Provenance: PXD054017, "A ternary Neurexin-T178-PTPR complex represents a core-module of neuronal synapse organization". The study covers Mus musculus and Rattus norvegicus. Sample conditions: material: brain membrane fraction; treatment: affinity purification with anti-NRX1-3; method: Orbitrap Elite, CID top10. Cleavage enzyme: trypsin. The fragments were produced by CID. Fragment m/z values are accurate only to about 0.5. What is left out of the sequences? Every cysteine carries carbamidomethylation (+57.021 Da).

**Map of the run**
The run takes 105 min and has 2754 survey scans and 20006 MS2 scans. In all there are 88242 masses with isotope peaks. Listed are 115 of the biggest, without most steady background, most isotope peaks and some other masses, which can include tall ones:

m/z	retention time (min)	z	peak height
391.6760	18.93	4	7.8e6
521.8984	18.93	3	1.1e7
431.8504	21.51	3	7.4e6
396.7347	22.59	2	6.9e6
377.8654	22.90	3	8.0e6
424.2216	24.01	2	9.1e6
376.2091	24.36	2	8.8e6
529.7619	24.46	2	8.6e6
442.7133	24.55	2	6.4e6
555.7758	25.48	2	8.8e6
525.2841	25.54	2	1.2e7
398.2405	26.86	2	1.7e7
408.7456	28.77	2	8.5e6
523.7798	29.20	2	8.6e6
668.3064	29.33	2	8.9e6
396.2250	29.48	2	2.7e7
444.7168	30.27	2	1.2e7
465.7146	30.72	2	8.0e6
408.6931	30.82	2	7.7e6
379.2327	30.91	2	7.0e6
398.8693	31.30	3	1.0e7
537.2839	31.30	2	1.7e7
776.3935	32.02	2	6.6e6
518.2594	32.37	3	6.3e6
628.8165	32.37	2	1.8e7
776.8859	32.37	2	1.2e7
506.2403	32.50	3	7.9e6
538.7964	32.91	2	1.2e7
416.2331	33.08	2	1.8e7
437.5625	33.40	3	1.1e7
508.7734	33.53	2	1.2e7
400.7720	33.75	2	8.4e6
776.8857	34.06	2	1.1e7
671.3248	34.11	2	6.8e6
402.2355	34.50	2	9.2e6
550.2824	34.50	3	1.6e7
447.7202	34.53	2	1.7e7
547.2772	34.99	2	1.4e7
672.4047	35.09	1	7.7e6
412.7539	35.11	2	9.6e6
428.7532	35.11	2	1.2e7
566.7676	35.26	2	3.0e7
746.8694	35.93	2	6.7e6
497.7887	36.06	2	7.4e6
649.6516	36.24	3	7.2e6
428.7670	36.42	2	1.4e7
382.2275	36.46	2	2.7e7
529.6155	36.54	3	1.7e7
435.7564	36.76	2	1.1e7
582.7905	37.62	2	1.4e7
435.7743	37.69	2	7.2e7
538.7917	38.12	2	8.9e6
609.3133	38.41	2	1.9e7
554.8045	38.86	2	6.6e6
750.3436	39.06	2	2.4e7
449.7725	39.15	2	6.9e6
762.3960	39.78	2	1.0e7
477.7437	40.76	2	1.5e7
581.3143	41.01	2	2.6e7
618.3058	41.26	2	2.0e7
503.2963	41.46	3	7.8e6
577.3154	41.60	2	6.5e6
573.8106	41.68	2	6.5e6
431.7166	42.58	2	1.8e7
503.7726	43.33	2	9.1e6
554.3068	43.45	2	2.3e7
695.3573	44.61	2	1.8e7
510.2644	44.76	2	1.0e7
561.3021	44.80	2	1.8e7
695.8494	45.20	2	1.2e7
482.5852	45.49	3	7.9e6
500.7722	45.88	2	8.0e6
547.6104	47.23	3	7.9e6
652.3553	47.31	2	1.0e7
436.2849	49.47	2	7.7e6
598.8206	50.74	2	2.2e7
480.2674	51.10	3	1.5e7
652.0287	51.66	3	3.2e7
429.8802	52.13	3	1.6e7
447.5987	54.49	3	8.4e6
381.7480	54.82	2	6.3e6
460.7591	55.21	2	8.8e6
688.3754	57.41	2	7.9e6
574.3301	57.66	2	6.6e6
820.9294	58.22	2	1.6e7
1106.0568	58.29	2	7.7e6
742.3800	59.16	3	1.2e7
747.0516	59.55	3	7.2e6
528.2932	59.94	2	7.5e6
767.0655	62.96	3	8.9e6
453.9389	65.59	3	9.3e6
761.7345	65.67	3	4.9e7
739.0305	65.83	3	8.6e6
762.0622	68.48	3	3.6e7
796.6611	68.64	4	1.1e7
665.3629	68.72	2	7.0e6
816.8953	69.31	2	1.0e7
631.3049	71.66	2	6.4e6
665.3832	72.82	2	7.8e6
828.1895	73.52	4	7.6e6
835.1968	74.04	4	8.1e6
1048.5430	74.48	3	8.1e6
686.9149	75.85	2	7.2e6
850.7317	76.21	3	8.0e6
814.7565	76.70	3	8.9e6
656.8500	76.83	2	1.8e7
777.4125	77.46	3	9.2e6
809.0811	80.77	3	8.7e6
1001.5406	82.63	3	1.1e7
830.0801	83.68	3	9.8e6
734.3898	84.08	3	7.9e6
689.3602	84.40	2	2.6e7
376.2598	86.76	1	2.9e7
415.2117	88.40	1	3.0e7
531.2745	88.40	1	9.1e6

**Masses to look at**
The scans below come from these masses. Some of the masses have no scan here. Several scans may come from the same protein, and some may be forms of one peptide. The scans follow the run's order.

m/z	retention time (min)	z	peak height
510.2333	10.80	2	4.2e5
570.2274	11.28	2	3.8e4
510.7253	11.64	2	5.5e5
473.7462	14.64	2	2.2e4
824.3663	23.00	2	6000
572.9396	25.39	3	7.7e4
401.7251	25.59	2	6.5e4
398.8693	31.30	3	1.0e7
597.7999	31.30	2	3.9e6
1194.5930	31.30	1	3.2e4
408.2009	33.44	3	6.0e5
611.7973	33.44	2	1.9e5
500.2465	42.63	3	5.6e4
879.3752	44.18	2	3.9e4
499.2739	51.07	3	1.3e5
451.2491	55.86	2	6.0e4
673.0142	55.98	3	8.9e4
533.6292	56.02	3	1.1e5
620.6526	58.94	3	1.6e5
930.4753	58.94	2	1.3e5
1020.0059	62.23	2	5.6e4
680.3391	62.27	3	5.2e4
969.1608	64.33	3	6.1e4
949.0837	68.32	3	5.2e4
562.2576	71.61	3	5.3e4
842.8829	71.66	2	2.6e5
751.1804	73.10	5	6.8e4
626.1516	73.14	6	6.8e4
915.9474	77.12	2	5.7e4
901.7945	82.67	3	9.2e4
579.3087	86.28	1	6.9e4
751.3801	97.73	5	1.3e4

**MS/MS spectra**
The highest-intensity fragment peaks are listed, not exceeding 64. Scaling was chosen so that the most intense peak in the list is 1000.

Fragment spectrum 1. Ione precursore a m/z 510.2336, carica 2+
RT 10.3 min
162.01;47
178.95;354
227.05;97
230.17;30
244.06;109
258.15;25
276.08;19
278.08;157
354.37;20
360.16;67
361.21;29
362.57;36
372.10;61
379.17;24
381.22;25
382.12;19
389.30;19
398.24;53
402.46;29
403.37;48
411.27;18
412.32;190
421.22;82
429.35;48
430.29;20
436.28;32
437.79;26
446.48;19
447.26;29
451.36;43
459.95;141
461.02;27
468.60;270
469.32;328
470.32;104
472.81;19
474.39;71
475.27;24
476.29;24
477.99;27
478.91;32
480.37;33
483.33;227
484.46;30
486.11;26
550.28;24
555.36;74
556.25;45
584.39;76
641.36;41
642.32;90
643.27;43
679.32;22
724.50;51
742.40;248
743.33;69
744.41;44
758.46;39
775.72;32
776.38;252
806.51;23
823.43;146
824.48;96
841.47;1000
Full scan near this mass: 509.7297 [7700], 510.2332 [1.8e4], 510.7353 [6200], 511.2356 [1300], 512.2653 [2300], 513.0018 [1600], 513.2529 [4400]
Best match: SRPENGTVC (prob. 99%)
Source protein: Transmembrane protein 178B (Tmem178b, A0A5F8MQ13)
Peak labels:
| m/z | ion |
|---|---|
| 178.95 | y1 |
| 278.08 | y2 |
| 379.17 | y3 |
| 436.28 | y4 |
| 550.28 | y5 |
| 679.32 | y6 |
| 776.38 | y7 |
| 244.06 | b2 |
| 584.39 | b5 |
| 641.36 | b6 |
| 742.40 | b7 |
| 841.47 | b8 |
| 421.22 | b8^2+ |
| 227.05 | b2-NH3 |
| 724.50 | b7-H2O |
| 823.43 | b8-H2O |
| 743.33 | b7 iso1 |

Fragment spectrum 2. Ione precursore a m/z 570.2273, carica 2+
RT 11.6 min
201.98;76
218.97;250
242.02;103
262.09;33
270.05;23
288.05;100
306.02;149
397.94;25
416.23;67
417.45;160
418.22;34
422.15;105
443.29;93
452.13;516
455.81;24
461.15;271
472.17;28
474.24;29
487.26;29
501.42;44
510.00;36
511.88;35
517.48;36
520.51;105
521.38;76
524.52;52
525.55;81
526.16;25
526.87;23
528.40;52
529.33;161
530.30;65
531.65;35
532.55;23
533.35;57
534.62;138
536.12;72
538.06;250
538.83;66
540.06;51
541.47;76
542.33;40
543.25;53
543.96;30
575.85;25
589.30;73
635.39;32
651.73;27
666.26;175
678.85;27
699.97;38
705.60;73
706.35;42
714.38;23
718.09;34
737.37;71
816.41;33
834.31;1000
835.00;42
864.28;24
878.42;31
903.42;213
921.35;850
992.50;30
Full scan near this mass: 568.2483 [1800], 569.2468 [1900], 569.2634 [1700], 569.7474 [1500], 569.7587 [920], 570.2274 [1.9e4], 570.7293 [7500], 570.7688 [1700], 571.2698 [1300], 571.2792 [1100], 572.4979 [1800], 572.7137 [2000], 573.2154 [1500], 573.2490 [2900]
Best match: AM[Oxidation]SPADECSR (prob. 99%)
Source protein: Transmembrane protein 178B (Tmem178b, A0A5F8MQ13)
Peak labels:
| m/z | ion |
|---|---|
| 262.09 | y2 |
| 422.15 | y3 |
| 666.26 | y5 |
| 834.31 | y7 |
| 921.35 | y8 |
| 461.15 | y8^2+ |
| 534.62 | y9^2+ |
| 218.97 | b2 |
| 306.02 | b3 |
| 474.24 | b5 |
| 589.30 | b6 |
| 878.42 | b8 |
| 903.42 | y8-H2O |
| 452.13 | y8-H2O^2+ |
| 288.05 | b3-H2O |

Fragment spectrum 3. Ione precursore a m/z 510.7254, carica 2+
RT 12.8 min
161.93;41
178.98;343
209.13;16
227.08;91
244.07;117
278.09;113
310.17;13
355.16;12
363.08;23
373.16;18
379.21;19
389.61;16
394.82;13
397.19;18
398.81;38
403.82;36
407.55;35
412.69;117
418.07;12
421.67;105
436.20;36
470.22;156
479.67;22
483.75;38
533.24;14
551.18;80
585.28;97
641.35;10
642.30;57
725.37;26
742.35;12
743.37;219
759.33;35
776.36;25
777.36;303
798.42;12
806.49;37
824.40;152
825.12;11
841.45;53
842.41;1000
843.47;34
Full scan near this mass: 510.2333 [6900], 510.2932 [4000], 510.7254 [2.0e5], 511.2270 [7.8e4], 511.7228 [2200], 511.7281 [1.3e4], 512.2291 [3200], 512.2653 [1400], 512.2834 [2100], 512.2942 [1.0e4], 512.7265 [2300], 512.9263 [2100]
Compared with scan 1, this peptide measures about 0.98 Da heavier. Recurring here: scan 1's b2, b8^2+, y1, y2, y3 and y4.
Best match: SRPEN[Deamidated]GTVC (prob. 99%)
Source protein: Transmembrane protein 178B (Tmem178b, A0A5F8MQ13)
Peak labels:
| m/z | ion |
|---|---|
| 178.98 | y1 |
| 278.09 | y2 |
| 379.21 | y3 |
| 436.20 | y4 |
| 551.18 | y5 |
| 777.36 | y7 |
| 244.07 | b2 |
| 470.22 | b4 |
| 585.28 | b5 |
| 642.30 | b6 |
| 743.37 | b7 |
| 842.41 | b8 |
| 421.67 | b8^2+ |
| 533.24 | y5-H2O |
| 759.33 | y7-H2O |
| 227.08 | b2-NH3 |
| 725.37 | b7-H2O |
| 824.40 | b8-H2O |
| 412.69 | b8-H2O^2+ |
| 843.47 | b8 iso1 |

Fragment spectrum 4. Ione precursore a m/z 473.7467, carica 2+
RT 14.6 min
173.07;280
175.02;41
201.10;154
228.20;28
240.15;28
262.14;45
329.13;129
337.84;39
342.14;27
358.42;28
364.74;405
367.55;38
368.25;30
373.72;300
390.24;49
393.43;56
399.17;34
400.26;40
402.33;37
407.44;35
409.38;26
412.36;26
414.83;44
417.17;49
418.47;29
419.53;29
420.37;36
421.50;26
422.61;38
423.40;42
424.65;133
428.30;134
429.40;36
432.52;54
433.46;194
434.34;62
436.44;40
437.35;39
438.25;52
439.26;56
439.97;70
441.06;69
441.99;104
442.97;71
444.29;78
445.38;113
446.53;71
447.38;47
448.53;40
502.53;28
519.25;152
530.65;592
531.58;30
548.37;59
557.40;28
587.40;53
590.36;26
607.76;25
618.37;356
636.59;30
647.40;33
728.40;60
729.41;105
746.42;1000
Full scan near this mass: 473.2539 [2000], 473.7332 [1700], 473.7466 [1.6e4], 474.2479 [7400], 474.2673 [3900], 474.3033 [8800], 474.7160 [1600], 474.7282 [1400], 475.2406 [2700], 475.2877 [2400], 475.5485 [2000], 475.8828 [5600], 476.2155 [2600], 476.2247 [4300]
Best match: TVQVEQS[Formyl]K (prob. 90%)
Source protein: Septin-7 (Septin7, O55131)
Peak labels:
| m/z | ion |
|---|---|
| 262.14 | y2 |
| 390.24 | y3 |
| 519.25 | y4 |
| 618.37 | y5 |
| 746.42 | y6 |
| 373.72 | y6^2+ |
| 201.10 | b2 |
| 329.13 | b3 |
| 428.30 | b4 |
| 557.40 | b5 |
| 728.40 | y6-H2O |
| 729.41 | y6-NH3 |
| 364.74 | y6-H2O^2+ |
| 173.07 | a2 |
| 429.40 | b4 iso1 |

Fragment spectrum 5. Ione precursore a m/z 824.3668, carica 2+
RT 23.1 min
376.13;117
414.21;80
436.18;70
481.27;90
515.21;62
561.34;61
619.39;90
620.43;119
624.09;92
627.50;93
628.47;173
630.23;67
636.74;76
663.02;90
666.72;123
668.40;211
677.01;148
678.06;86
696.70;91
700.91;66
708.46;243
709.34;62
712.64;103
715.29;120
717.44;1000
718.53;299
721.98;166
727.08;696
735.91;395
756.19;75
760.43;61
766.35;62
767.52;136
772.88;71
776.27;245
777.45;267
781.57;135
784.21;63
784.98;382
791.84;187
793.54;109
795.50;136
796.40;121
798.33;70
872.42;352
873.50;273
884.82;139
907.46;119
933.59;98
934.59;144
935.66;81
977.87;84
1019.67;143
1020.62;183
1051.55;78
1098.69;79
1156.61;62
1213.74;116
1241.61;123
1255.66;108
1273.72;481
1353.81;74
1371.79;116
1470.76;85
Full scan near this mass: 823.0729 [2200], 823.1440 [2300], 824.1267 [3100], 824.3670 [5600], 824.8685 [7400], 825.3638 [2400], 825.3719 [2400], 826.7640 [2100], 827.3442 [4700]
Best match: TNCPK[Formyl]SRPENGTVC (prob. 30%); else TNCPKS[Formyl]RPENGTVC (prob. 5%); else something else (prob. 65%)
Source protein: Transmembrane protein 178B (Tmem178b, A0A5F8MQ13), if the peptide is right
Peak labels (top candidate):
| m/z | ion |
|---|---|
| 436.18 | y4 |
| 776.27 | y7 |
| 1019.67 | y9 |
| 636.74 | y11^2+ |
| 376.13 | b3 |
| 872.42 | b7 |
| 1098.69 | b9 |
| 1255.66 | y11-NH3 |
| 1241.61 | a11 |

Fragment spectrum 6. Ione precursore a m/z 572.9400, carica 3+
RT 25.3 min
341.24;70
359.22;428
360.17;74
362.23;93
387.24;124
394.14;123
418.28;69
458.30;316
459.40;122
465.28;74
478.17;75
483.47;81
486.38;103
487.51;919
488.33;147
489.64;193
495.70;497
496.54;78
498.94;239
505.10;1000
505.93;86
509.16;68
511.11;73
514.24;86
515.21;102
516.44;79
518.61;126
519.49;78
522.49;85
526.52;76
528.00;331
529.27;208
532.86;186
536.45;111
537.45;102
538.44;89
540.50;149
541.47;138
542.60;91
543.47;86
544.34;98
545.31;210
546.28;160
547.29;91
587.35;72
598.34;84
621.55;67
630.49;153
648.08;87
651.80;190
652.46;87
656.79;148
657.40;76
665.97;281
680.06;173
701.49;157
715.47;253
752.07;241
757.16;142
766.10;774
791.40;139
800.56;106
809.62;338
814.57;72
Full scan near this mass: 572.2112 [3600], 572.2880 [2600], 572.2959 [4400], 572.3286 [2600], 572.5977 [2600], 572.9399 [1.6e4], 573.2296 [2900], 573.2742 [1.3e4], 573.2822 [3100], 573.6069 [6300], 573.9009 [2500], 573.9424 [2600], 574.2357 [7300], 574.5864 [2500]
Best match: WEASVGLAEQCDVPR (prob. 90%)
Source protein: Histone-lysine N-methyltransferase, H3 lysine-36 specific (Nsd1, A0A8I6AMN8, Rattus norvegicus)
Peak labels:
| m/z | ion |
|---|---|
| 486.38 | y4 |
| 487.51 | y8^2+ |
| 544.34 | y9^2+ |
| 665.97 | y12^2+ |
| 701.49 | y13^2+ |
| 766.10 | y14^2+ |
| 387.24 | b3 |
| 814.57 | b8 |
| 536.45 | b10^2+ |
| 359.22 | a3 |

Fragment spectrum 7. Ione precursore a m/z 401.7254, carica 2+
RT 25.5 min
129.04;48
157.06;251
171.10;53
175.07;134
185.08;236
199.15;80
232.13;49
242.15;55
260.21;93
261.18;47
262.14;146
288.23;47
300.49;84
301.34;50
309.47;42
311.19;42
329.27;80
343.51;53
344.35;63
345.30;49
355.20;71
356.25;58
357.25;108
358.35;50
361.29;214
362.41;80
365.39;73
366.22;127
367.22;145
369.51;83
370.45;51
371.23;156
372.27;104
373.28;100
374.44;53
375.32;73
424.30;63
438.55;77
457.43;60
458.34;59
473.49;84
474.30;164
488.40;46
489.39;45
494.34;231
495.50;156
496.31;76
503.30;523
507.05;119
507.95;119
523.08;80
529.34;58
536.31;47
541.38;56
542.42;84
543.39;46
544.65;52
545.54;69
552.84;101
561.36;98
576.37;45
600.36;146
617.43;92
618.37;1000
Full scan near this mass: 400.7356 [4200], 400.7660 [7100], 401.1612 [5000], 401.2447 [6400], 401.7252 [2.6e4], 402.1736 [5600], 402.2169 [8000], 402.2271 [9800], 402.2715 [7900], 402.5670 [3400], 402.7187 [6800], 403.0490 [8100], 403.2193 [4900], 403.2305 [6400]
Best match: [Formyl]-AAASLVSR (prob. 80%); else something else (prob. 20%)
Source protein: Ral GTPase-activating protein subunit alpha-1 (Ralgapa1, Q6GYP7), if the peptide is right
Peak labels:
| m/z | ion |
|---|---|
| 175.07 | y1 |
| 262.14 | y2 |
| 361.29 | y3 |
| 474.30 | y4 |
| 561.36 | y5 |
| 171.10 | b2 |
| 242.15 | b3 |
| 329.27 | b4 |
| 541.38 | b6 |
| 157.06 | y1-H2O |
| 311.19 | b4-H2O |
| 424.30 | b5-H2O |
| 600.36 | a7 |

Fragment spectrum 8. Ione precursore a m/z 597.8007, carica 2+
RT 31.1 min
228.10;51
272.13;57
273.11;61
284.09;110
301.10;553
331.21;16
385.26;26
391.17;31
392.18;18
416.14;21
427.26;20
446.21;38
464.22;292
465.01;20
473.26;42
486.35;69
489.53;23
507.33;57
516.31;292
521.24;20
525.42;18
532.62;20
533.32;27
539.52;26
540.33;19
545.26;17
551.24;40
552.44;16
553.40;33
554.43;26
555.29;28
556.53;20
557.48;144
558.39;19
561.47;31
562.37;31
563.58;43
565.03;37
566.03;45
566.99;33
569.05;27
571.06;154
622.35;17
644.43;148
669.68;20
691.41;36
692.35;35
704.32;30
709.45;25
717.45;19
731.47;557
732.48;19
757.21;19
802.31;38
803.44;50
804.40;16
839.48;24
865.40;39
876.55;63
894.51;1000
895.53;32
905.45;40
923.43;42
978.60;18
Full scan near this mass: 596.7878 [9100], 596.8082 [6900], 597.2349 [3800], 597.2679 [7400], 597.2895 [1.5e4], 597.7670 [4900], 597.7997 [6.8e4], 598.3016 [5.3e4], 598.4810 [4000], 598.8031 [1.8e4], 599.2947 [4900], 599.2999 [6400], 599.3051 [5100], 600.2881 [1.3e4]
Best match: YHYSSATIPR (prob. 99%)
Source protein: Transmembrane protein 178B (Tmem178b, A0A5F8MQ13)
Peak labels:
| m/z | ion |
|---|---|
| 272.13 | y2 |
| 385.26 | y3 |
| 486.35 | y4 |
| 557.48 | y5 |
| 644.43 | y6 |
| 731.47 | y7 |
| 894.51 | y8 |
| 516.31 | y9^2+ |
| 301.10 | b2 |
| 464.22 | b3 |
| 551.24 | b4 |
| 709.45 | b6 |
| 923.43 | b8 |
| 876.55 | y8-H2O |
| 284.09 | b2-NH3 |
| 446.21 | b3-H2O |
| 533.32 | b4-H2O |
| 691.41 | b6-H2O |
| 905.45 | b8-H2O |
| 273.11 | a2 |
| 558.39 | y5 iso1 |
| 732.48 | y7 iso1 |

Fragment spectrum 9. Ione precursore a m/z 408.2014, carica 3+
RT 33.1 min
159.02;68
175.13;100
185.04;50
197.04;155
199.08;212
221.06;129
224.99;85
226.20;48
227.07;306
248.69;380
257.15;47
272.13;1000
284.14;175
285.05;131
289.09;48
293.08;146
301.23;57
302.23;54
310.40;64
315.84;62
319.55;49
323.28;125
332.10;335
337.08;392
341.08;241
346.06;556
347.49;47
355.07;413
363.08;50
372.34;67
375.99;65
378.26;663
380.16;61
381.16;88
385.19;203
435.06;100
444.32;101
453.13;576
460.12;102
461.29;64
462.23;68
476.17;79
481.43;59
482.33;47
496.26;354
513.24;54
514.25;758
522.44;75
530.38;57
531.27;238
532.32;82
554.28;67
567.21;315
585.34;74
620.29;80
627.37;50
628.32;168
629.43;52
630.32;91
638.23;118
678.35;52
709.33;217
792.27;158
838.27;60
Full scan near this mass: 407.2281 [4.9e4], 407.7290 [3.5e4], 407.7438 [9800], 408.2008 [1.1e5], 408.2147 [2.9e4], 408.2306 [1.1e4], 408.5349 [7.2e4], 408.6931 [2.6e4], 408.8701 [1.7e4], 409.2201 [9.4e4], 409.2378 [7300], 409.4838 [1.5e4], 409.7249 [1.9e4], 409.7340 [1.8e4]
Against scan 8, the neutral mass is about 28.00 Da heavier. Shared peaks include scan 8's b2, b6, y2 and y3. Shifted by that mass, divided by the ion's charge: that scan's y4 to 514.25, y5 to 585.34, y9^2+ to 530.38.
Best match: YHYSSAT[Formyl]IPR (prob. 90%)
Source protein: Transmembrane protein 178B (Tmem178b, A0A5F8MQ13)
Peak labels:
| m/z | ion |
|---|---|
| 175.13 | y1 |
| 272.13 | y2 |
| 385.19 | y3 |
| 514.25 | y4 |
| 585.34 | y5 |
| 293.08 | y5^2+ |
| 337.08 | y6^2+ |
| 380.16 | y7^2+ |
| 530.38 | y9^2+ |
| 301.23 | b2 |
| 638.23 | b5 |
| 319.55 | b5^2+ |
| 709.33 | b6 |
| 355.07 | b6^2+ |
| 838.27 | b7 |
| 476.17 | b8^2+ |
| 620.29 | b5-H2O |
| 284.14 | y5-H2O^2+ or b2-NH3 |

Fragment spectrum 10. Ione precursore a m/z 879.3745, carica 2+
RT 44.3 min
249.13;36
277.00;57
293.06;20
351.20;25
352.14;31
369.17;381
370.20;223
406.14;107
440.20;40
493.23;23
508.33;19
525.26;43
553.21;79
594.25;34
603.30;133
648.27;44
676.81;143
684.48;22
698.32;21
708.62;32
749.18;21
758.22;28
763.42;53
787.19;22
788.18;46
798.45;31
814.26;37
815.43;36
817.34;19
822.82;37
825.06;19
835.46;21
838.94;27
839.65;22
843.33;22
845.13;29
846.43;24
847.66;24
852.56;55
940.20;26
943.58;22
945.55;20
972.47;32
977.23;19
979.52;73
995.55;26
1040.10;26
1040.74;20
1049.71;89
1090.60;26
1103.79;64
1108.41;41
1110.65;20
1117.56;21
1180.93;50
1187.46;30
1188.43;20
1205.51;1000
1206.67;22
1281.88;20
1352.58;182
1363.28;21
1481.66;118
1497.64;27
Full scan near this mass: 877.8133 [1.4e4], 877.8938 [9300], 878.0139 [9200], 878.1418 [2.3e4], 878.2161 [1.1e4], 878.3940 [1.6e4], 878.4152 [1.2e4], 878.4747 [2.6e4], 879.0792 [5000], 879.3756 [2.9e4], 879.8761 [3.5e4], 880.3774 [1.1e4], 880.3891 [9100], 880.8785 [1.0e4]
Best match: IYEFPETDDEEENK (prob. 99%)
Source protein: Septin-7 (Septin7, O55131)
Peak labels:
| m/z | ion |
|---|---|
| 648.27 | y5 |
| 763.42 | y6 |
| 979.52 | y8 |
| 1108.41 | y9 |
| 1205.51 | y10 |
| 603.30 | y10^2+ |
| 1352.58 | y11 |
| 676.81 | y11^2+ |
| 1481.66 | y12 |
| 822.82 | y13^2+ |
| 277.00 | b2 |
| 406.14 | b3 |
| 553.21 | b4 |
| 995.55 | b8 |
| 1110.65 | b9 |
| 1497.64 | b12 |
| 1187.46 | y10-H2O |
| 249.13 | a2 |
| 525.26 | a4 |
| 1206.67 | y10 iso1 |

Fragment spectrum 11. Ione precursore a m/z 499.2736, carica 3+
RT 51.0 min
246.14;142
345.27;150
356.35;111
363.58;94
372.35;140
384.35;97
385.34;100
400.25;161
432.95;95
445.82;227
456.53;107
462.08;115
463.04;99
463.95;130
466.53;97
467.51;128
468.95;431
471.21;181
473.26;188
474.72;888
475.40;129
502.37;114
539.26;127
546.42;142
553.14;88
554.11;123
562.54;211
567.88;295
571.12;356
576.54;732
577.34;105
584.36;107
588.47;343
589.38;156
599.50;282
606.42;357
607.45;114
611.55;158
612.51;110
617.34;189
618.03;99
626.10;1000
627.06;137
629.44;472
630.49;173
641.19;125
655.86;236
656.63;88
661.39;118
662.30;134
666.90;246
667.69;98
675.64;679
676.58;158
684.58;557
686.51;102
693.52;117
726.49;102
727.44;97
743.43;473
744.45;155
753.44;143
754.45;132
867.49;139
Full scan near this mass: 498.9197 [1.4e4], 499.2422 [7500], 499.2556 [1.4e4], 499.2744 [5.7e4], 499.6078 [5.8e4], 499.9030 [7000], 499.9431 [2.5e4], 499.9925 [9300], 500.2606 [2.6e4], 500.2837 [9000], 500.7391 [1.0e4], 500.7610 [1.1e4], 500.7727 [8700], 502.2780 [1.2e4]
Best match: no peptide assigned

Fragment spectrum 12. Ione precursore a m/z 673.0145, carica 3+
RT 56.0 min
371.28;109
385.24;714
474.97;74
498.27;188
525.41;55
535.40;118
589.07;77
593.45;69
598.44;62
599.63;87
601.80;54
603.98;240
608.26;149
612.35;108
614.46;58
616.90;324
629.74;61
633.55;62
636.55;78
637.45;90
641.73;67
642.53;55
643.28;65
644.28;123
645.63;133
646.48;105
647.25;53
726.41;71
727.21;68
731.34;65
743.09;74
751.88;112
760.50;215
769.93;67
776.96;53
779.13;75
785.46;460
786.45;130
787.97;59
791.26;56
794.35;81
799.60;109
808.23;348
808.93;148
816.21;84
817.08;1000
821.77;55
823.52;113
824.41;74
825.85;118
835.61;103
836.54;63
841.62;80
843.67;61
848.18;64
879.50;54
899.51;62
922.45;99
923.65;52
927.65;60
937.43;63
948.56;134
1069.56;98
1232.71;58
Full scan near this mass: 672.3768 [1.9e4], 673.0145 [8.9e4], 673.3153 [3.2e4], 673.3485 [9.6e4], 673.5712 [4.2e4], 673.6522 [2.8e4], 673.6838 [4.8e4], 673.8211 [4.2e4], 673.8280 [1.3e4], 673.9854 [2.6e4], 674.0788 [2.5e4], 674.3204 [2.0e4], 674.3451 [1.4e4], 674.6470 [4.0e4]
Best match: RVDPGFIYNNN[Deamidated]NNLPLR (prob. 50%); else RVDPGFIYNNNN[Deamidated]NLPLR (prob. 30%); else RVDPGFIYNNNNN[Deamidated]LPLR (prob. 5%); else RVDPGFIYN[Deamidated]NNNNLPLR (prob. 5%)
Source protein: Transmembrane protein 178B (Tmem178b, A0A5F8MQ13)
Peak labels (top candidate):
| m/z | ion |
|---|---|
| 385.24 | y3 |
| 498.27 | y4 |
| 612.35 | y5 |
| 726.41 | y6 |
| 841.62 | y7 |
| 1069.56 | y9 |
| 535.40 | y9^2+ |
| 1232.71 | y10 |
| 616.90 | y10^2+ |
| 371.28 | b3 |
| 525.41 | b5 |
| 785.46 | b7 |
| 948.56 | b8 |
| 474.97 | b8^2+ |
| 589.07 | b10^2+ |
| 760.50 | b13^2+ |
| 817.08 | b14^2+ |
| 823.52 | y7-H2O |
| 637.45 | b11-H2O^2+ |
| 808.23 | b14-H2O^2+ |
| 644.28 | a6 |
| 786.45 | b7 iso1 |

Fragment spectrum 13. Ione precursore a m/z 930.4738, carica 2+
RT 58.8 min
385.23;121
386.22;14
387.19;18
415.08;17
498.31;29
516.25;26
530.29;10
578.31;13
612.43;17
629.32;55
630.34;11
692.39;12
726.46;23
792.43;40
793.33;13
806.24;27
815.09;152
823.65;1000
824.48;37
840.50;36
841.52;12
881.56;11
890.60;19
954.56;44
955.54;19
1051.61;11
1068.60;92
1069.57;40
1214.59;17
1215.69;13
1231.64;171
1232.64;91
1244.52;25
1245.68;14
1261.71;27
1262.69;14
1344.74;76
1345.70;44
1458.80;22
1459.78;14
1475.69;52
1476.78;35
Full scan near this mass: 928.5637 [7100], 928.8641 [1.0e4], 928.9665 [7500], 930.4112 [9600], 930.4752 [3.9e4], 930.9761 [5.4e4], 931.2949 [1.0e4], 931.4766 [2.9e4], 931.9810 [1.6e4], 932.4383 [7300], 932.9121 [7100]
Best match: VDPGFIYNNNNNLPLR (prob. 99%)
Source protein: Transmembrane protein 178B (Tmem178b, A0A5F8MQ13)
Peak labels:
| m/z | ion |
|---|---|
| 385.23 | y3 |
| 612.43 | y5 |
| 726.46 | y6 |
| 840.50 | y7 |
| 954.56 | y8 |
| 1068.60 | y9 |
| 1231.64 | y10 |
| 1344.74 | y11 |
| 823.65 | y14^2+ |
| 516.25 | b5 |
| 629.32 | b6 |
| 792.43 | b7 |
| 1475.69 | b13 |
| 1458.80 | b13-NH3 |
| 386.22 | y3 iso1 |
| 630.34 | b6 iso1 |
| 793.33 | b7 iso1 |
| 841.52 | y7 iso1 |
| 955.54 | y8 iso1 |
| 1069.57 | y9 iso1 |
| 1232.64 | y10 iso1 |
| 1459.78 | b13-NH3 iso1 |
| 1476.78 | b13 iso1 |

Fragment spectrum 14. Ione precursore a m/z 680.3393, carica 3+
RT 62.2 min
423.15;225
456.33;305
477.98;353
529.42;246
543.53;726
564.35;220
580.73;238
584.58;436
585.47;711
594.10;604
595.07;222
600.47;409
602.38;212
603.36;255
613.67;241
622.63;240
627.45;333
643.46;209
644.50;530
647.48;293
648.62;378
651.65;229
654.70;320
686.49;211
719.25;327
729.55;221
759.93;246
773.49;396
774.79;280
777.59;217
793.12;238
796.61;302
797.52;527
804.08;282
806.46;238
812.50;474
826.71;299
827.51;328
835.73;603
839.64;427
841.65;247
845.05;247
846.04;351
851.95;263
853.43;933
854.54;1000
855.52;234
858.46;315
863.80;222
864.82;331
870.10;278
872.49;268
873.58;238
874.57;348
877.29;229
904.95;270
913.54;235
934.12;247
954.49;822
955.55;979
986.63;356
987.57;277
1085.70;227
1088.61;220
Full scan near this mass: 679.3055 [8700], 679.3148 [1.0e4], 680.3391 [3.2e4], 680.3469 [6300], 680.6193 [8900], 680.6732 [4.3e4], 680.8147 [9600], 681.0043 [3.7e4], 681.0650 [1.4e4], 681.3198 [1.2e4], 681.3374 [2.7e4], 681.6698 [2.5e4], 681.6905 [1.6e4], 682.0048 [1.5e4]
Best match: LTQIETGENVTGMELEFK (prob. 99%)
Source protein: Receptor-type tyrosine-protein phosphatase delta (Ptprd, Q64487)
Peak labels:
| m/z | ion |
|---|---|
| 423.15 | y3 |
| 796.61 | y6 |
| 853.43 | y7 |
| 954.49 | y8 |
| 584.58 | y10^2+ |
| 456.33 | b4 |
| 585.47 | b5 |
| 686.49 | b6 |
| 872.49 | b8 |
| 986.63 | b9 |
| 1085.70 | b10 |
| 543.53 | b10^2+ |
| 594.10 | b11^2+ |
| 622.63 | b12^2+ |
| 647.48 | y5-H2O |
| 987.57 | b9 iso1 |

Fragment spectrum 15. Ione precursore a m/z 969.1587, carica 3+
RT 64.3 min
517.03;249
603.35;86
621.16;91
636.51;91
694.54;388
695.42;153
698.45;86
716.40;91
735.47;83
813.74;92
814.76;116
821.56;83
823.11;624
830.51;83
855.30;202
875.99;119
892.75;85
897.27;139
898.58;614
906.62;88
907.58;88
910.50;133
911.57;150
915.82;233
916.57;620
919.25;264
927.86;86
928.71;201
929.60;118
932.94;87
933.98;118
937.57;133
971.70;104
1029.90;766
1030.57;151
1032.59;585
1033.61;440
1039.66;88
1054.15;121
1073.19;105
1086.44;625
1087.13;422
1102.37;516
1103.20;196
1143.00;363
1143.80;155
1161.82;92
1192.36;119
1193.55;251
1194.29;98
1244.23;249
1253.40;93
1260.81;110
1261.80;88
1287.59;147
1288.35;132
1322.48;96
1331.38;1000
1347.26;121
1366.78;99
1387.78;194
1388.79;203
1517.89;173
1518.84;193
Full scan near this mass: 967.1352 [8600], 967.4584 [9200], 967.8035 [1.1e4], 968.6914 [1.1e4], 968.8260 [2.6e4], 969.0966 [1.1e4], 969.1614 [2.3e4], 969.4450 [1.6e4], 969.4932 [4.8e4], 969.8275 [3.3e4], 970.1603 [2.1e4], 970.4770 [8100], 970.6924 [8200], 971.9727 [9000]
Best match: MLSSTTILVQ[Deamidated]WKEPEEPNGQIQGYR (prob. 55%); else MLSSTTILVQWKEPEEPN[Deamidated]GQIQGYR (prob. 35%)
Source protein: Receptor-type tyrosine-protein phosphatase delta (Ptprd, Q64487)
Peak labels (top candidate):
| m/z | ion |
|---|---|
| 636.51 | y5 |
| 821.56 | y7 |
| 1032.59 | y9 |
| 517.03 | y9^2+ |
| 1161.82 | y10 |
| 694.54 | y12^2+ |
| 823.11 | y14^2+ |
| 1029.90 | y17^2+ |
| 1086.44 | y18^2+ |
| 1143.00 | y19^2+ |
| 1193.55 | y20^2+ |
| 1244.23 | y21^2+ |
| 1287.59 | y22^2+ |
| 1331.38 | y23^2+ |
| 621.16 | b6 |
| 1518.84 | b13 |
| 937.57 | b16^2+ |
| 1192.36 | b21^2+ |
| 603.35 | b6-H2O |
| 716.40 | b7-H2O |
| 928.71 | b16-H2O^2+ or b9-H2O |
| 1387.78 | y12 or y24^2+ |
| 1033.61 | y9 iso1 |

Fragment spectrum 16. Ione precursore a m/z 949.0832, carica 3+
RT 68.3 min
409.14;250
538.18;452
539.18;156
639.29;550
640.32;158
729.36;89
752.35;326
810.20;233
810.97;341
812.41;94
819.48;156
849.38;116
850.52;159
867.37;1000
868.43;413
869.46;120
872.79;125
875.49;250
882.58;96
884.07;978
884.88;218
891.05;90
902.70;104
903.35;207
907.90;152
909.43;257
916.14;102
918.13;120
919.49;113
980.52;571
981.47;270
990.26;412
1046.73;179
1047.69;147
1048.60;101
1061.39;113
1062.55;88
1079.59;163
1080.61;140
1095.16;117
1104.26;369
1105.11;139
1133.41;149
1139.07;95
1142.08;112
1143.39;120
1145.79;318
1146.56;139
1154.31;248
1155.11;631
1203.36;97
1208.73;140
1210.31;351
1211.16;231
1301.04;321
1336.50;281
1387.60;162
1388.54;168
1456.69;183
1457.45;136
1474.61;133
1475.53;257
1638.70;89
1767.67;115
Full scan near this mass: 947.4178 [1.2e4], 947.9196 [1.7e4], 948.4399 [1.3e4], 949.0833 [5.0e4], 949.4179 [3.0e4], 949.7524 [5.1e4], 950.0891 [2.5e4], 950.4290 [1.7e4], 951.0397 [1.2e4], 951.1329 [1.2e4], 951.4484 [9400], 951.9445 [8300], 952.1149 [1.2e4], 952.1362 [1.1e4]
Best match: NPPPQDYESDDESYEVLDLTEYAR (prob. 99%)
Source protein: FUN14 domain-containing protein 1 (Fundc1, Q9DB70)
Peak labels:
| m/z | ion |
|---|---|
| 409.14 | y3 |
| 538.18 | y4 |
| 639.29 | y5 |
| 752.35 | y6 |
| 867.37 | y7 |
| 980.52 | y8 |
| 1079.59 | y9 |
| 909.43 | y15^2+ |
| 812.41 | b7 |
| 1143.39 | b10 |
| 1387.60 | b12 |
| 1474.61 | b13 |
| 819.48 | b14^2+ |
| 884.07 | b15^2+ |
| 990.26 | b17^2+ |
| 1104.26 | b19^2+ |
| 1154.31 | b20^2+ |
| 1301.04 | b22^2+ |
| 1336.50 | b23^2+ |
| 849.38 | y7-H2O |
| 1095.16 | b19-H2O^2+ |
| 1145.79 | b20-H2O^2+ |
| 1210.31 | b21-H2O^2+ |
| 539.18 | y4 iso1 |
| 640.32 | y5 iso1 |
| 868.43 | y7 iso1 |
| 981.47 | y8 iso1 |
| 1080.61 | y9 iso1 |
| 1388.54 | b12 iso1 |

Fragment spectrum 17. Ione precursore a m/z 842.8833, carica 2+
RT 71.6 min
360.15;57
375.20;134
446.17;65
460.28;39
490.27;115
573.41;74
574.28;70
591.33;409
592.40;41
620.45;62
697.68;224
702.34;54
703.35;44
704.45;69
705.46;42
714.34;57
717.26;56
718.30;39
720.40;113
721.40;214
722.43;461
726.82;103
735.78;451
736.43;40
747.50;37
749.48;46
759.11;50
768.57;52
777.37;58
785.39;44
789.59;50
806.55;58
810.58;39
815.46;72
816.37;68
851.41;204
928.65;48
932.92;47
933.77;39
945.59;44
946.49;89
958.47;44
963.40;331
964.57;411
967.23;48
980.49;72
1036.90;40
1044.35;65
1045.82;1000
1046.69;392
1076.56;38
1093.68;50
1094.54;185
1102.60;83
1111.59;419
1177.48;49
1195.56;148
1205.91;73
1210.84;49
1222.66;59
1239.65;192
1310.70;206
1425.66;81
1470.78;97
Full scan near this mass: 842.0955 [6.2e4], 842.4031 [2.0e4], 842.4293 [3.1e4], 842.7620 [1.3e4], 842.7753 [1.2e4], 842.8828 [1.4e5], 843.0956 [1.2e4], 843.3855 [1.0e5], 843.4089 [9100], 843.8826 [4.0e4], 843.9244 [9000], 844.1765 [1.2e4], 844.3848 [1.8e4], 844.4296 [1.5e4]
Best match: DVCAQFLEMTDDKL (prob. 99%)
Source protein: WD repeat domain phosphoinositide-interacting protein 3 (Wdr45b, Q9CR39)
Peak labels:
| m/z | ion |
|---|---|
| 490.27 | y4 |
| 591.33 | y5 |
| 722.43 | y6 |
| 851.41 | y7 |
| 964.57 | y8 |
| 1111.59 | y9 |
| 1239.65 | y10 |
| 620.45 | y10^2+ |
| 1310.70 | y11 |
| 1470.78 | y12 |
| 735.78 | y12^2+ |
| 785.39 | y13^2+ |
| 446.17 | b4 |
| 721.40 | b6 |
| 963.40 | b8 |
| 1094.54 | b9 |
| 1195.56 | b10 |
| 1425.66 | b12 |
| 573.41 | y5-H2O |
| 1093.68 | y9-H2O |
| 1222.66 | y10-NH3 |
| 726.82 | y12-H2O^2+ |
| 945.59 | b8-H2O |
| 1076.56 | b9-H2O |
| 1177.48 | b10-H2O |
| 375.20 | b3 or y3 |
| 946.49 | b8-NH3 or y8-H2O |
| 592.40 | y5 iso1 |

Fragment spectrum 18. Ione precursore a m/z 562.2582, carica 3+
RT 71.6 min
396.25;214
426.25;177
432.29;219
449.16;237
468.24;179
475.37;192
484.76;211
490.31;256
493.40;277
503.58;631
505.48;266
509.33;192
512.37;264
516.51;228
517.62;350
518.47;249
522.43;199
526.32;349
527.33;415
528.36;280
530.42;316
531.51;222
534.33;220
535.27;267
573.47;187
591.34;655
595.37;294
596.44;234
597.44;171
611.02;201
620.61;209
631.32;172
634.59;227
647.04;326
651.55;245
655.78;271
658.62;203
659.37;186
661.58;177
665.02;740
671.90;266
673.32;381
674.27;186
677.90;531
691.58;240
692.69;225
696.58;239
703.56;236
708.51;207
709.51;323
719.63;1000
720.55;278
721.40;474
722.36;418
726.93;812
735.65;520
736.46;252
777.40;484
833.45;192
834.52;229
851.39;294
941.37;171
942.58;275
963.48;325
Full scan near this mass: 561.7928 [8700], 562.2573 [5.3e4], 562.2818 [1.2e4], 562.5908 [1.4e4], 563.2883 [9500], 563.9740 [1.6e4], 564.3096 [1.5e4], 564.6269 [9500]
The same neutral mass as scan 17, in a different charge state and at about the same time. The peaks in common include scan 17's b6, b8, y4, y5, y6, y7 and y10^2+.
Best match: DVCAQFLEMTDDKL (prob. 99%)
Source protein: WD repeat domain phosphoinositide-interacting protein 3 (Wdr45b, Q9CR39)
Peak labels:
| m/z | ion |
|---|---|
| 490.31 | y4 |
| 591.34 | y5 |
| 722.36 | y6 |
| 851.39 | y7 |
| 426.25 | y7^2+ |
| 620.61 | y10^2+ |
| 721.40 | b6 |
| 963.48 | b8 |
| 777.40 | b13^2+ |
| 647.04 | b11-H2O^2+ or y11-H2O^2+ |
| 655.78 | b11^2+ or y11^2+ |

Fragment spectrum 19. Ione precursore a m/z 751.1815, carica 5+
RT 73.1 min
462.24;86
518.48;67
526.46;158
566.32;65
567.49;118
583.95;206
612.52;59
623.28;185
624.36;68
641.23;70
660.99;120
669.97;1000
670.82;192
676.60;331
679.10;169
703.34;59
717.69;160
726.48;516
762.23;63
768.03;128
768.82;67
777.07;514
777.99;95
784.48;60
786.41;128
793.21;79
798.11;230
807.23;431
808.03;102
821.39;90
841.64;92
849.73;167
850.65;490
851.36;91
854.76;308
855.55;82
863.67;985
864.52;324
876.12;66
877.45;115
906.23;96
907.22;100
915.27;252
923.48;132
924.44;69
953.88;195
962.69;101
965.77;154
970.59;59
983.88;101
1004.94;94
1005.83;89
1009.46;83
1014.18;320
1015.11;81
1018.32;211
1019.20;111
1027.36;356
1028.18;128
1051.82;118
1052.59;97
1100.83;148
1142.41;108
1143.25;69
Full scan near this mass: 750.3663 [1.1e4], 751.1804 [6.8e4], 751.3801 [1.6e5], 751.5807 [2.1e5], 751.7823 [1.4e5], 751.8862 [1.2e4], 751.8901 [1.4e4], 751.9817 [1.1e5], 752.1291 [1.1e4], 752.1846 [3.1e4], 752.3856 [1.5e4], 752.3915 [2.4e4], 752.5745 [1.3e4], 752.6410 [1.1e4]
Best match: EVELKPYIAAHFDVLPTEFTLGDDKHYGGFTNK (prob. 99%)
Source protein: Receptor-type tyrosine-protein phosphatase delta (Ptprd, Q64487)
Peak labels:
| m/z | ion |
|---|---|
| 566.32 | y5 |
| 623.28 | y6 |
| 786.41 | y7 |
| 923.48 | y8 |
| 462.24 | y8^2+ |
| 526.46 | y9^2+ |
| 583.95 | y10^2+ |
| 641.23 | y11^2+ |
| 669.97 | y12^2+ |
| 726.48 | y13^2+ |
| 777.07 | y14^2+ |
| 850.65 | y15^2+ |
| 915.27 | y16^2+ |
| 965.77 | y17^2+ |
| 1014.18 | y18^2+ |
| 676.60 | y18^3+ |
| 807.23 | b14^2+ |
| 863.67 | b15^2+ |
| 962.69 | b17^2+ |
| 1027.36 | b18^2+ |
| 1100.83 | b19^2+ |
| 624.36 | y6 iso1 |
| 924.44 | y8 iso1 |

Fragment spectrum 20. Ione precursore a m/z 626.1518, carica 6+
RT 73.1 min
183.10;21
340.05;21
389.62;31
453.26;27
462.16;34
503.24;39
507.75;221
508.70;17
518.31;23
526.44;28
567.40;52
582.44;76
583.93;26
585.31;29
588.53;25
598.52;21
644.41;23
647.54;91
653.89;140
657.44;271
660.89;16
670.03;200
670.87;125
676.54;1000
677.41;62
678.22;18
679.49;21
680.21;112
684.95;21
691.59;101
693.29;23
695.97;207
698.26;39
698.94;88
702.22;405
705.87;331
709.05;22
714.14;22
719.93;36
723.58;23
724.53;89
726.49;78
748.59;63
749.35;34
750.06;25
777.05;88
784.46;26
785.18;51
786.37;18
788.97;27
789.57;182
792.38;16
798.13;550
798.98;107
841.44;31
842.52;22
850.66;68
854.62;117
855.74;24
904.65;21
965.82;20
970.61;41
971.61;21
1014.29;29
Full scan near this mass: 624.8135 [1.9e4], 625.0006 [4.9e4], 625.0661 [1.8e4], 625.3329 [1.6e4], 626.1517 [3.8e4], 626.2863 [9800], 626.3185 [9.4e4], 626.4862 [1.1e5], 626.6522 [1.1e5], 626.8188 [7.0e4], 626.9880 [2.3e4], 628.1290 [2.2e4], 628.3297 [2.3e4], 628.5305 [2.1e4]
The same neutral mass as scan 19, at another charge and at about the same time. Shared peaks include that scan's y12^2+, y14^2+ and y18^3+.
Best match: EVELKPYIAAHFDVLPTEFTLGDDKHYGGFTNK (prob. 90%)
Source protein: Receptor-type tyrosine-protein phosphatase delta (Ptprd, Q64487)
Peak labels:
| m/z | ion |
|---|---|
| 670.03 | y12^2+ |
| 777.05 | y14^2+ |
| 676.54 | y18^3+ |
| 798.13 | b14-H2O^2+ |
| 854.62 | b15-H2O^2+ |

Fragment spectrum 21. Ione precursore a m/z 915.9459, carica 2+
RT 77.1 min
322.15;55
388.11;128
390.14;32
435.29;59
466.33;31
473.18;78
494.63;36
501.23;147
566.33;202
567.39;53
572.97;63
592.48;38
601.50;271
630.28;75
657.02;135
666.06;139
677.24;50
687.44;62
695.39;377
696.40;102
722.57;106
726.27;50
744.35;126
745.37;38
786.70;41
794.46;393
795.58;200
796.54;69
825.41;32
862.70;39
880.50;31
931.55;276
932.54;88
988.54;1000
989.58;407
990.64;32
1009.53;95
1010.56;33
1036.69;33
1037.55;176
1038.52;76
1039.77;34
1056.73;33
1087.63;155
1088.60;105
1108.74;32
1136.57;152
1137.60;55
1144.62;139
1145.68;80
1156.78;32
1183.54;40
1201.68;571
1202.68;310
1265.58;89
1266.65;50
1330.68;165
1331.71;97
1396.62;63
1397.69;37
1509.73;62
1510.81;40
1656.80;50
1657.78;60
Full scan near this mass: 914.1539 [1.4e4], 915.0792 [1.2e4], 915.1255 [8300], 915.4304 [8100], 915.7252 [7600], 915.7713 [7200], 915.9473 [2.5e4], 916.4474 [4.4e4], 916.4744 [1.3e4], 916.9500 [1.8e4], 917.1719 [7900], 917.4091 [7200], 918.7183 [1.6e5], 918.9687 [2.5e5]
Best match: [Gln->pyro-Glu]-QEFLEGGVGHVEMLFR (prob. 99%)
Source protein: WD repeat domain phosphoinositide-interacting protein 3 (Wdr45b, Q9CR39)
Peak labels:
| m/z | ion |
|---|---|
| 322.15 | y2 |
| 435.29 | y3 |
| 566.33 | y4 |
| 695.39 | y5 |
| 794.46 | y6 |
| 931.55 | y7 |
| 988.54 | y8 |
| 1087.63 | y9 |
| 1144.62 | y10 |
| 572.97 | y10^2+ |
| 1201.68 | y11 |
| 601.50 | y11^2+ |
| 1330.68 | y12 |
| 666.06 | y12^2+ |
| 722.57 | y13^2+ |
| 388.11 | b3 |
| 501.23 | b4 |
| 630.28 | b5 |
| 687.44 | b6 |
| 744.35 | b7 |
| 1037.55 | b10 |
| 1136.57 | b11 |
| 1265.58 | b12 |
| 1396.62 | b13 |
| 1509.73 | b14 |
| 1656.80 | b15 |
| 1183.54 | y11-H2O |
| 657.02 | y12-H2O^2+ |
| 726.27 | b7-H2O |
| 825.41 | b8-H2O |
| 473.18 | a4 |
| 1009.53 | a10 |
| 567.39 | y4 iso1 |
| 696.40 | y5 iso1 |
| 745.37 | b7 iso1 |
| 795.58 | y6 iso1 |
| 932.54 | y7 iso1 |
| 989.58 | y8 iso1 |
| 1038.52 | b10 iso1 |
| 1088.60 | y9 iso1 |
| 1137.60 | b11 iso1 |
| 1145.68 | y10 iso1 |
| 1202.68 | y11 iso1 |
| 1266.65 | b12 iso1 |
| 1331.71 | y12 iso1 |
| 1397.69 | b13 iso1 |
| 1510.81 | b14 iso1 |
| 1657.78 | b15 iso1 |

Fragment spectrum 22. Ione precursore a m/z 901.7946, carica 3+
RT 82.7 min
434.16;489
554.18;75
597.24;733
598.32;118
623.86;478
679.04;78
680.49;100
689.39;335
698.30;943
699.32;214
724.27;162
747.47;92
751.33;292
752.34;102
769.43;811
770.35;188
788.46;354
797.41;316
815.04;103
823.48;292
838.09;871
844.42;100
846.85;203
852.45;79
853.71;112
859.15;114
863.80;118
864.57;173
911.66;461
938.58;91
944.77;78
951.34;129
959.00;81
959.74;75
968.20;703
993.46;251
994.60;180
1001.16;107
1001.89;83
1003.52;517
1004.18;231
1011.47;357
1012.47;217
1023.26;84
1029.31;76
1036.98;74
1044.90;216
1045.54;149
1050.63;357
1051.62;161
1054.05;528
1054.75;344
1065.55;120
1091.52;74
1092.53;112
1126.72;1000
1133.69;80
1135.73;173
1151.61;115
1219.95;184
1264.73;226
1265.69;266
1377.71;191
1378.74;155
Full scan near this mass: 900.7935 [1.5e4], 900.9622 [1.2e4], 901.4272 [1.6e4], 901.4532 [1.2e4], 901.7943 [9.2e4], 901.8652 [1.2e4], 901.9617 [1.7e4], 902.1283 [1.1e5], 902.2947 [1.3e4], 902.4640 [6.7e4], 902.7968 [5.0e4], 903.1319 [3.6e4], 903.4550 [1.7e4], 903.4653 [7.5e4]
Best match: [Formyl]-GTETHGLVQVTLLDTVELATYCVR (prob. 30%); else GT[Formyl]ETHGLVQVTLLDTVELATYCVR (prob. 25%); else GTET[Formyl]HGLVQVTLLDTVELATYCVR (prob. 25%); else something else (prob. 20%)
Source protein: Receptor-type tyrosine-protein phosphatase delta (Ptprd, Q64487), if the peptide is right
Peak labels (top candidate):
| m/z | ion |
|---|---|
| 434.16 | y3 |
| 597.24 | y4 |
| 698.30 | y5 |
| 769.43 | y6 |
| 1011.47 | y8 |
| 554.18 | b5 |
| 724.27 | b7 |
| 823.48 | b8 |
| 951.34 | b9 |
| 1050.63 | b10 |
| 1151.61 | b11 |
| 1264.73 | b12 |
| 1377.71 | b13 |
| 689.39 | b13^2+ |
| 797.41 | b15^2+ |
| 846.85 | b16^2+ |
| 911.66 | b17^2+ |
| 968.20 | b18^2+ |
| 1003.52 | b19^2+ |
| 1054.05 | b20^2+ |
| 751.33 | y6-H2O |
| 993.46 | y8-H2O |
| 1092.53 | y9-H2O |
| 1133.69 | b11-H2O |
| 623.86 | b12-H2O^2+ |
| 788.46 | b15-H2O^2+ |
| 838.09 | b16-H2O^2+ |
| 959.00 | b18-H2O^2+ |
| 1126.72 | b21-H2O^2+ |
| 680.49 | b13-H2O^2+ or y5-H2O |
| 598.32 | y4 iso1 |
| 699.32 | y5 iso1 |
| 752.34 | y6-H2O iso1 |
| 770.35 | y6 iso1 |
| 994.60 | y8-H2O iso1 |
| 1012.47 | y8 iso1 |
| 1051.62 | b10 iso1 |
| 1378.74 | b13 iso1 |

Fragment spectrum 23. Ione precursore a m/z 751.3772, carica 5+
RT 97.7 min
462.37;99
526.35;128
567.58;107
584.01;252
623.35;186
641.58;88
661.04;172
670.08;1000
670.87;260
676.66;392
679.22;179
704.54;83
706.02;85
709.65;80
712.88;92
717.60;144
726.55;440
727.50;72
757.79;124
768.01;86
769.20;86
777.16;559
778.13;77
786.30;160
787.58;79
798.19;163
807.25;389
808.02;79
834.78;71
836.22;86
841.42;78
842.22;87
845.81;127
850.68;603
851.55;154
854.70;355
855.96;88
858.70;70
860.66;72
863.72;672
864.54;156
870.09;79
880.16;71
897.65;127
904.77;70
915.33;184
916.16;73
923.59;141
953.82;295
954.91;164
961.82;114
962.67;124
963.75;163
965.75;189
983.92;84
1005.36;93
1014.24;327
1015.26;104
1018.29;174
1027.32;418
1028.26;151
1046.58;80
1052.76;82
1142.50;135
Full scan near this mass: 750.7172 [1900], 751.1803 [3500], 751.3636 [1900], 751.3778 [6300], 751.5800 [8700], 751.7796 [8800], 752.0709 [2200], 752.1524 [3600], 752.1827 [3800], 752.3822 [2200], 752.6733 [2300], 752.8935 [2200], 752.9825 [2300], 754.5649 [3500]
Best match: unassigned

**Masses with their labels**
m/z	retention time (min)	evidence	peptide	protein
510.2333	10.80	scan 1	SRPENGTVC	Tmem178b
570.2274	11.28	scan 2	AM[Oxidation]SPADECSR	Tmem178b
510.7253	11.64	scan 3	SRPEN[Deamidated]GTVC	Tmem178b
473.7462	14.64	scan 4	TVQVEQS[Formyl]K	Septin7
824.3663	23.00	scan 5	TNCPK[Formyl]SRPENGTVC (only a guess)	Tmem178b, if the peptide is right
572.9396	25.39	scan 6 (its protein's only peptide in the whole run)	WEASVGLAEQCDVPR	Nsd1 (rests on one peptide)
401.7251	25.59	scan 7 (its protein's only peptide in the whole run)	[Formyl]-AAASLVSR (uncertain)	Ralgapa1, if the peptide is right (rests on one peptide)
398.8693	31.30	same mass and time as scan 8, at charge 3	YHYSSATIPR	Tmem178b
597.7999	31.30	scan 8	YHYSSATIPR	Tmem178b
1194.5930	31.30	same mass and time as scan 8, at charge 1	YHYSSATIPR	Tmem178b
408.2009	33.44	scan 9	YHYSSAT[Formyl]IPR	Tmem178b
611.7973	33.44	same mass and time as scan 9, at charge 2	YHYSSAT[Formyl]IPR	Tmem178b
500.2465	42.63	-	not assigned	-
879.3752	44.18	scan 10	IYEFPETDDEEENK	Septin7
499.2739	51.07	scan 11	not assigned	-
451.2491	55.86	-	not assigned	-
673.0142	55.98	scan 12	RVDPGFIYNNN[Deamidated]NNLPLR (site uncertain)	Tmem178b
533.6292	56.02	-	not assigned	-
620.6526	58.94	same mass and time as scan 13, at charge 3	VDPGFIYNNNNNLPLR	Tmem178b
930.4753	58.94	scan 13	VDPGFIYNNNNNLPLR	Tmem178b
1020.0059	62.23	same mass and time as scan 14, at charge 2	LTQIETGENVTGMELEFK	Ptprd
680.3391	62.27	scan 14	LTQIETGENVTGMELEFK	Ptprd
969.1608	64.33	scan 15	MLSSTTILVQ[Deamidated]WKEPEEPNGQIQGYR (site uncertain)	Ptprd
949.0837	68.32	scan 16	NPPPQDYESDDESYEVLDLTEYAR	Fundc1
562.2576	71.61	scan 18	DVCAQFLEMTDDKL	Wdr45b
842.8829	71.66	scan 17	DVCAQFLEMTDDKL	Wdr45b
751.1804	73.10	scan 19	EVELKPYIAAHFDVLPTEFTLGDDKHYGGFTNK	Ptprd
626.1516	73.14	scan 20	EVELKPYIAAHFDVLPTEFTLGDDKHYGGFTNK	Ptprd
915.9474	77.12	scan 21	[Gln->pyro-Glu]-QEFLEGGVGHVEMLFR	Wdr45b
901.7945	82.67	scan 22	[Formyl]-GTETHGLVQVTLLDTVELATYCVR (only a guess)	Ptprd, if the peptide is right
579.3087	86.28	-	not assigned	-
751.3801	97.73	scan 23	not assigned	-

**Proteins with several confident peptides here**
- Scans 1, 2, 3, 8, 9, 12 and 13: 5 peptides of Transmembrane protein 178B (Tmem178b, A0A5F8MQ13). These scans cover residues 50-66, 90-99, 138-147 and 286-294 of its 294 residues. Scan 5 may belong here too.
- Scans 4 and 10: 2 peptides of Septin-7 (Septin7, O55131). These scans cover residues 89-96 and 221-234 of its 436 residues.
- Scans 14, 15, 19 and 20: 3 peptides of Receptor-type tyrosine-protein phosphatase delta (Ptprd, Q64487). These scans cover residues 428-452, 1185-1217 and 1632-1649 of its 1912 residues. Scan 22 may belong here too.
- Scans 17, 18 and 21: 2 peptides of WD repeat domain phosphoinositide-interacting protein 3 (Wdr45b, Q9CR39). These scans cover residues 47-62 and 331-344 of its 344 residues.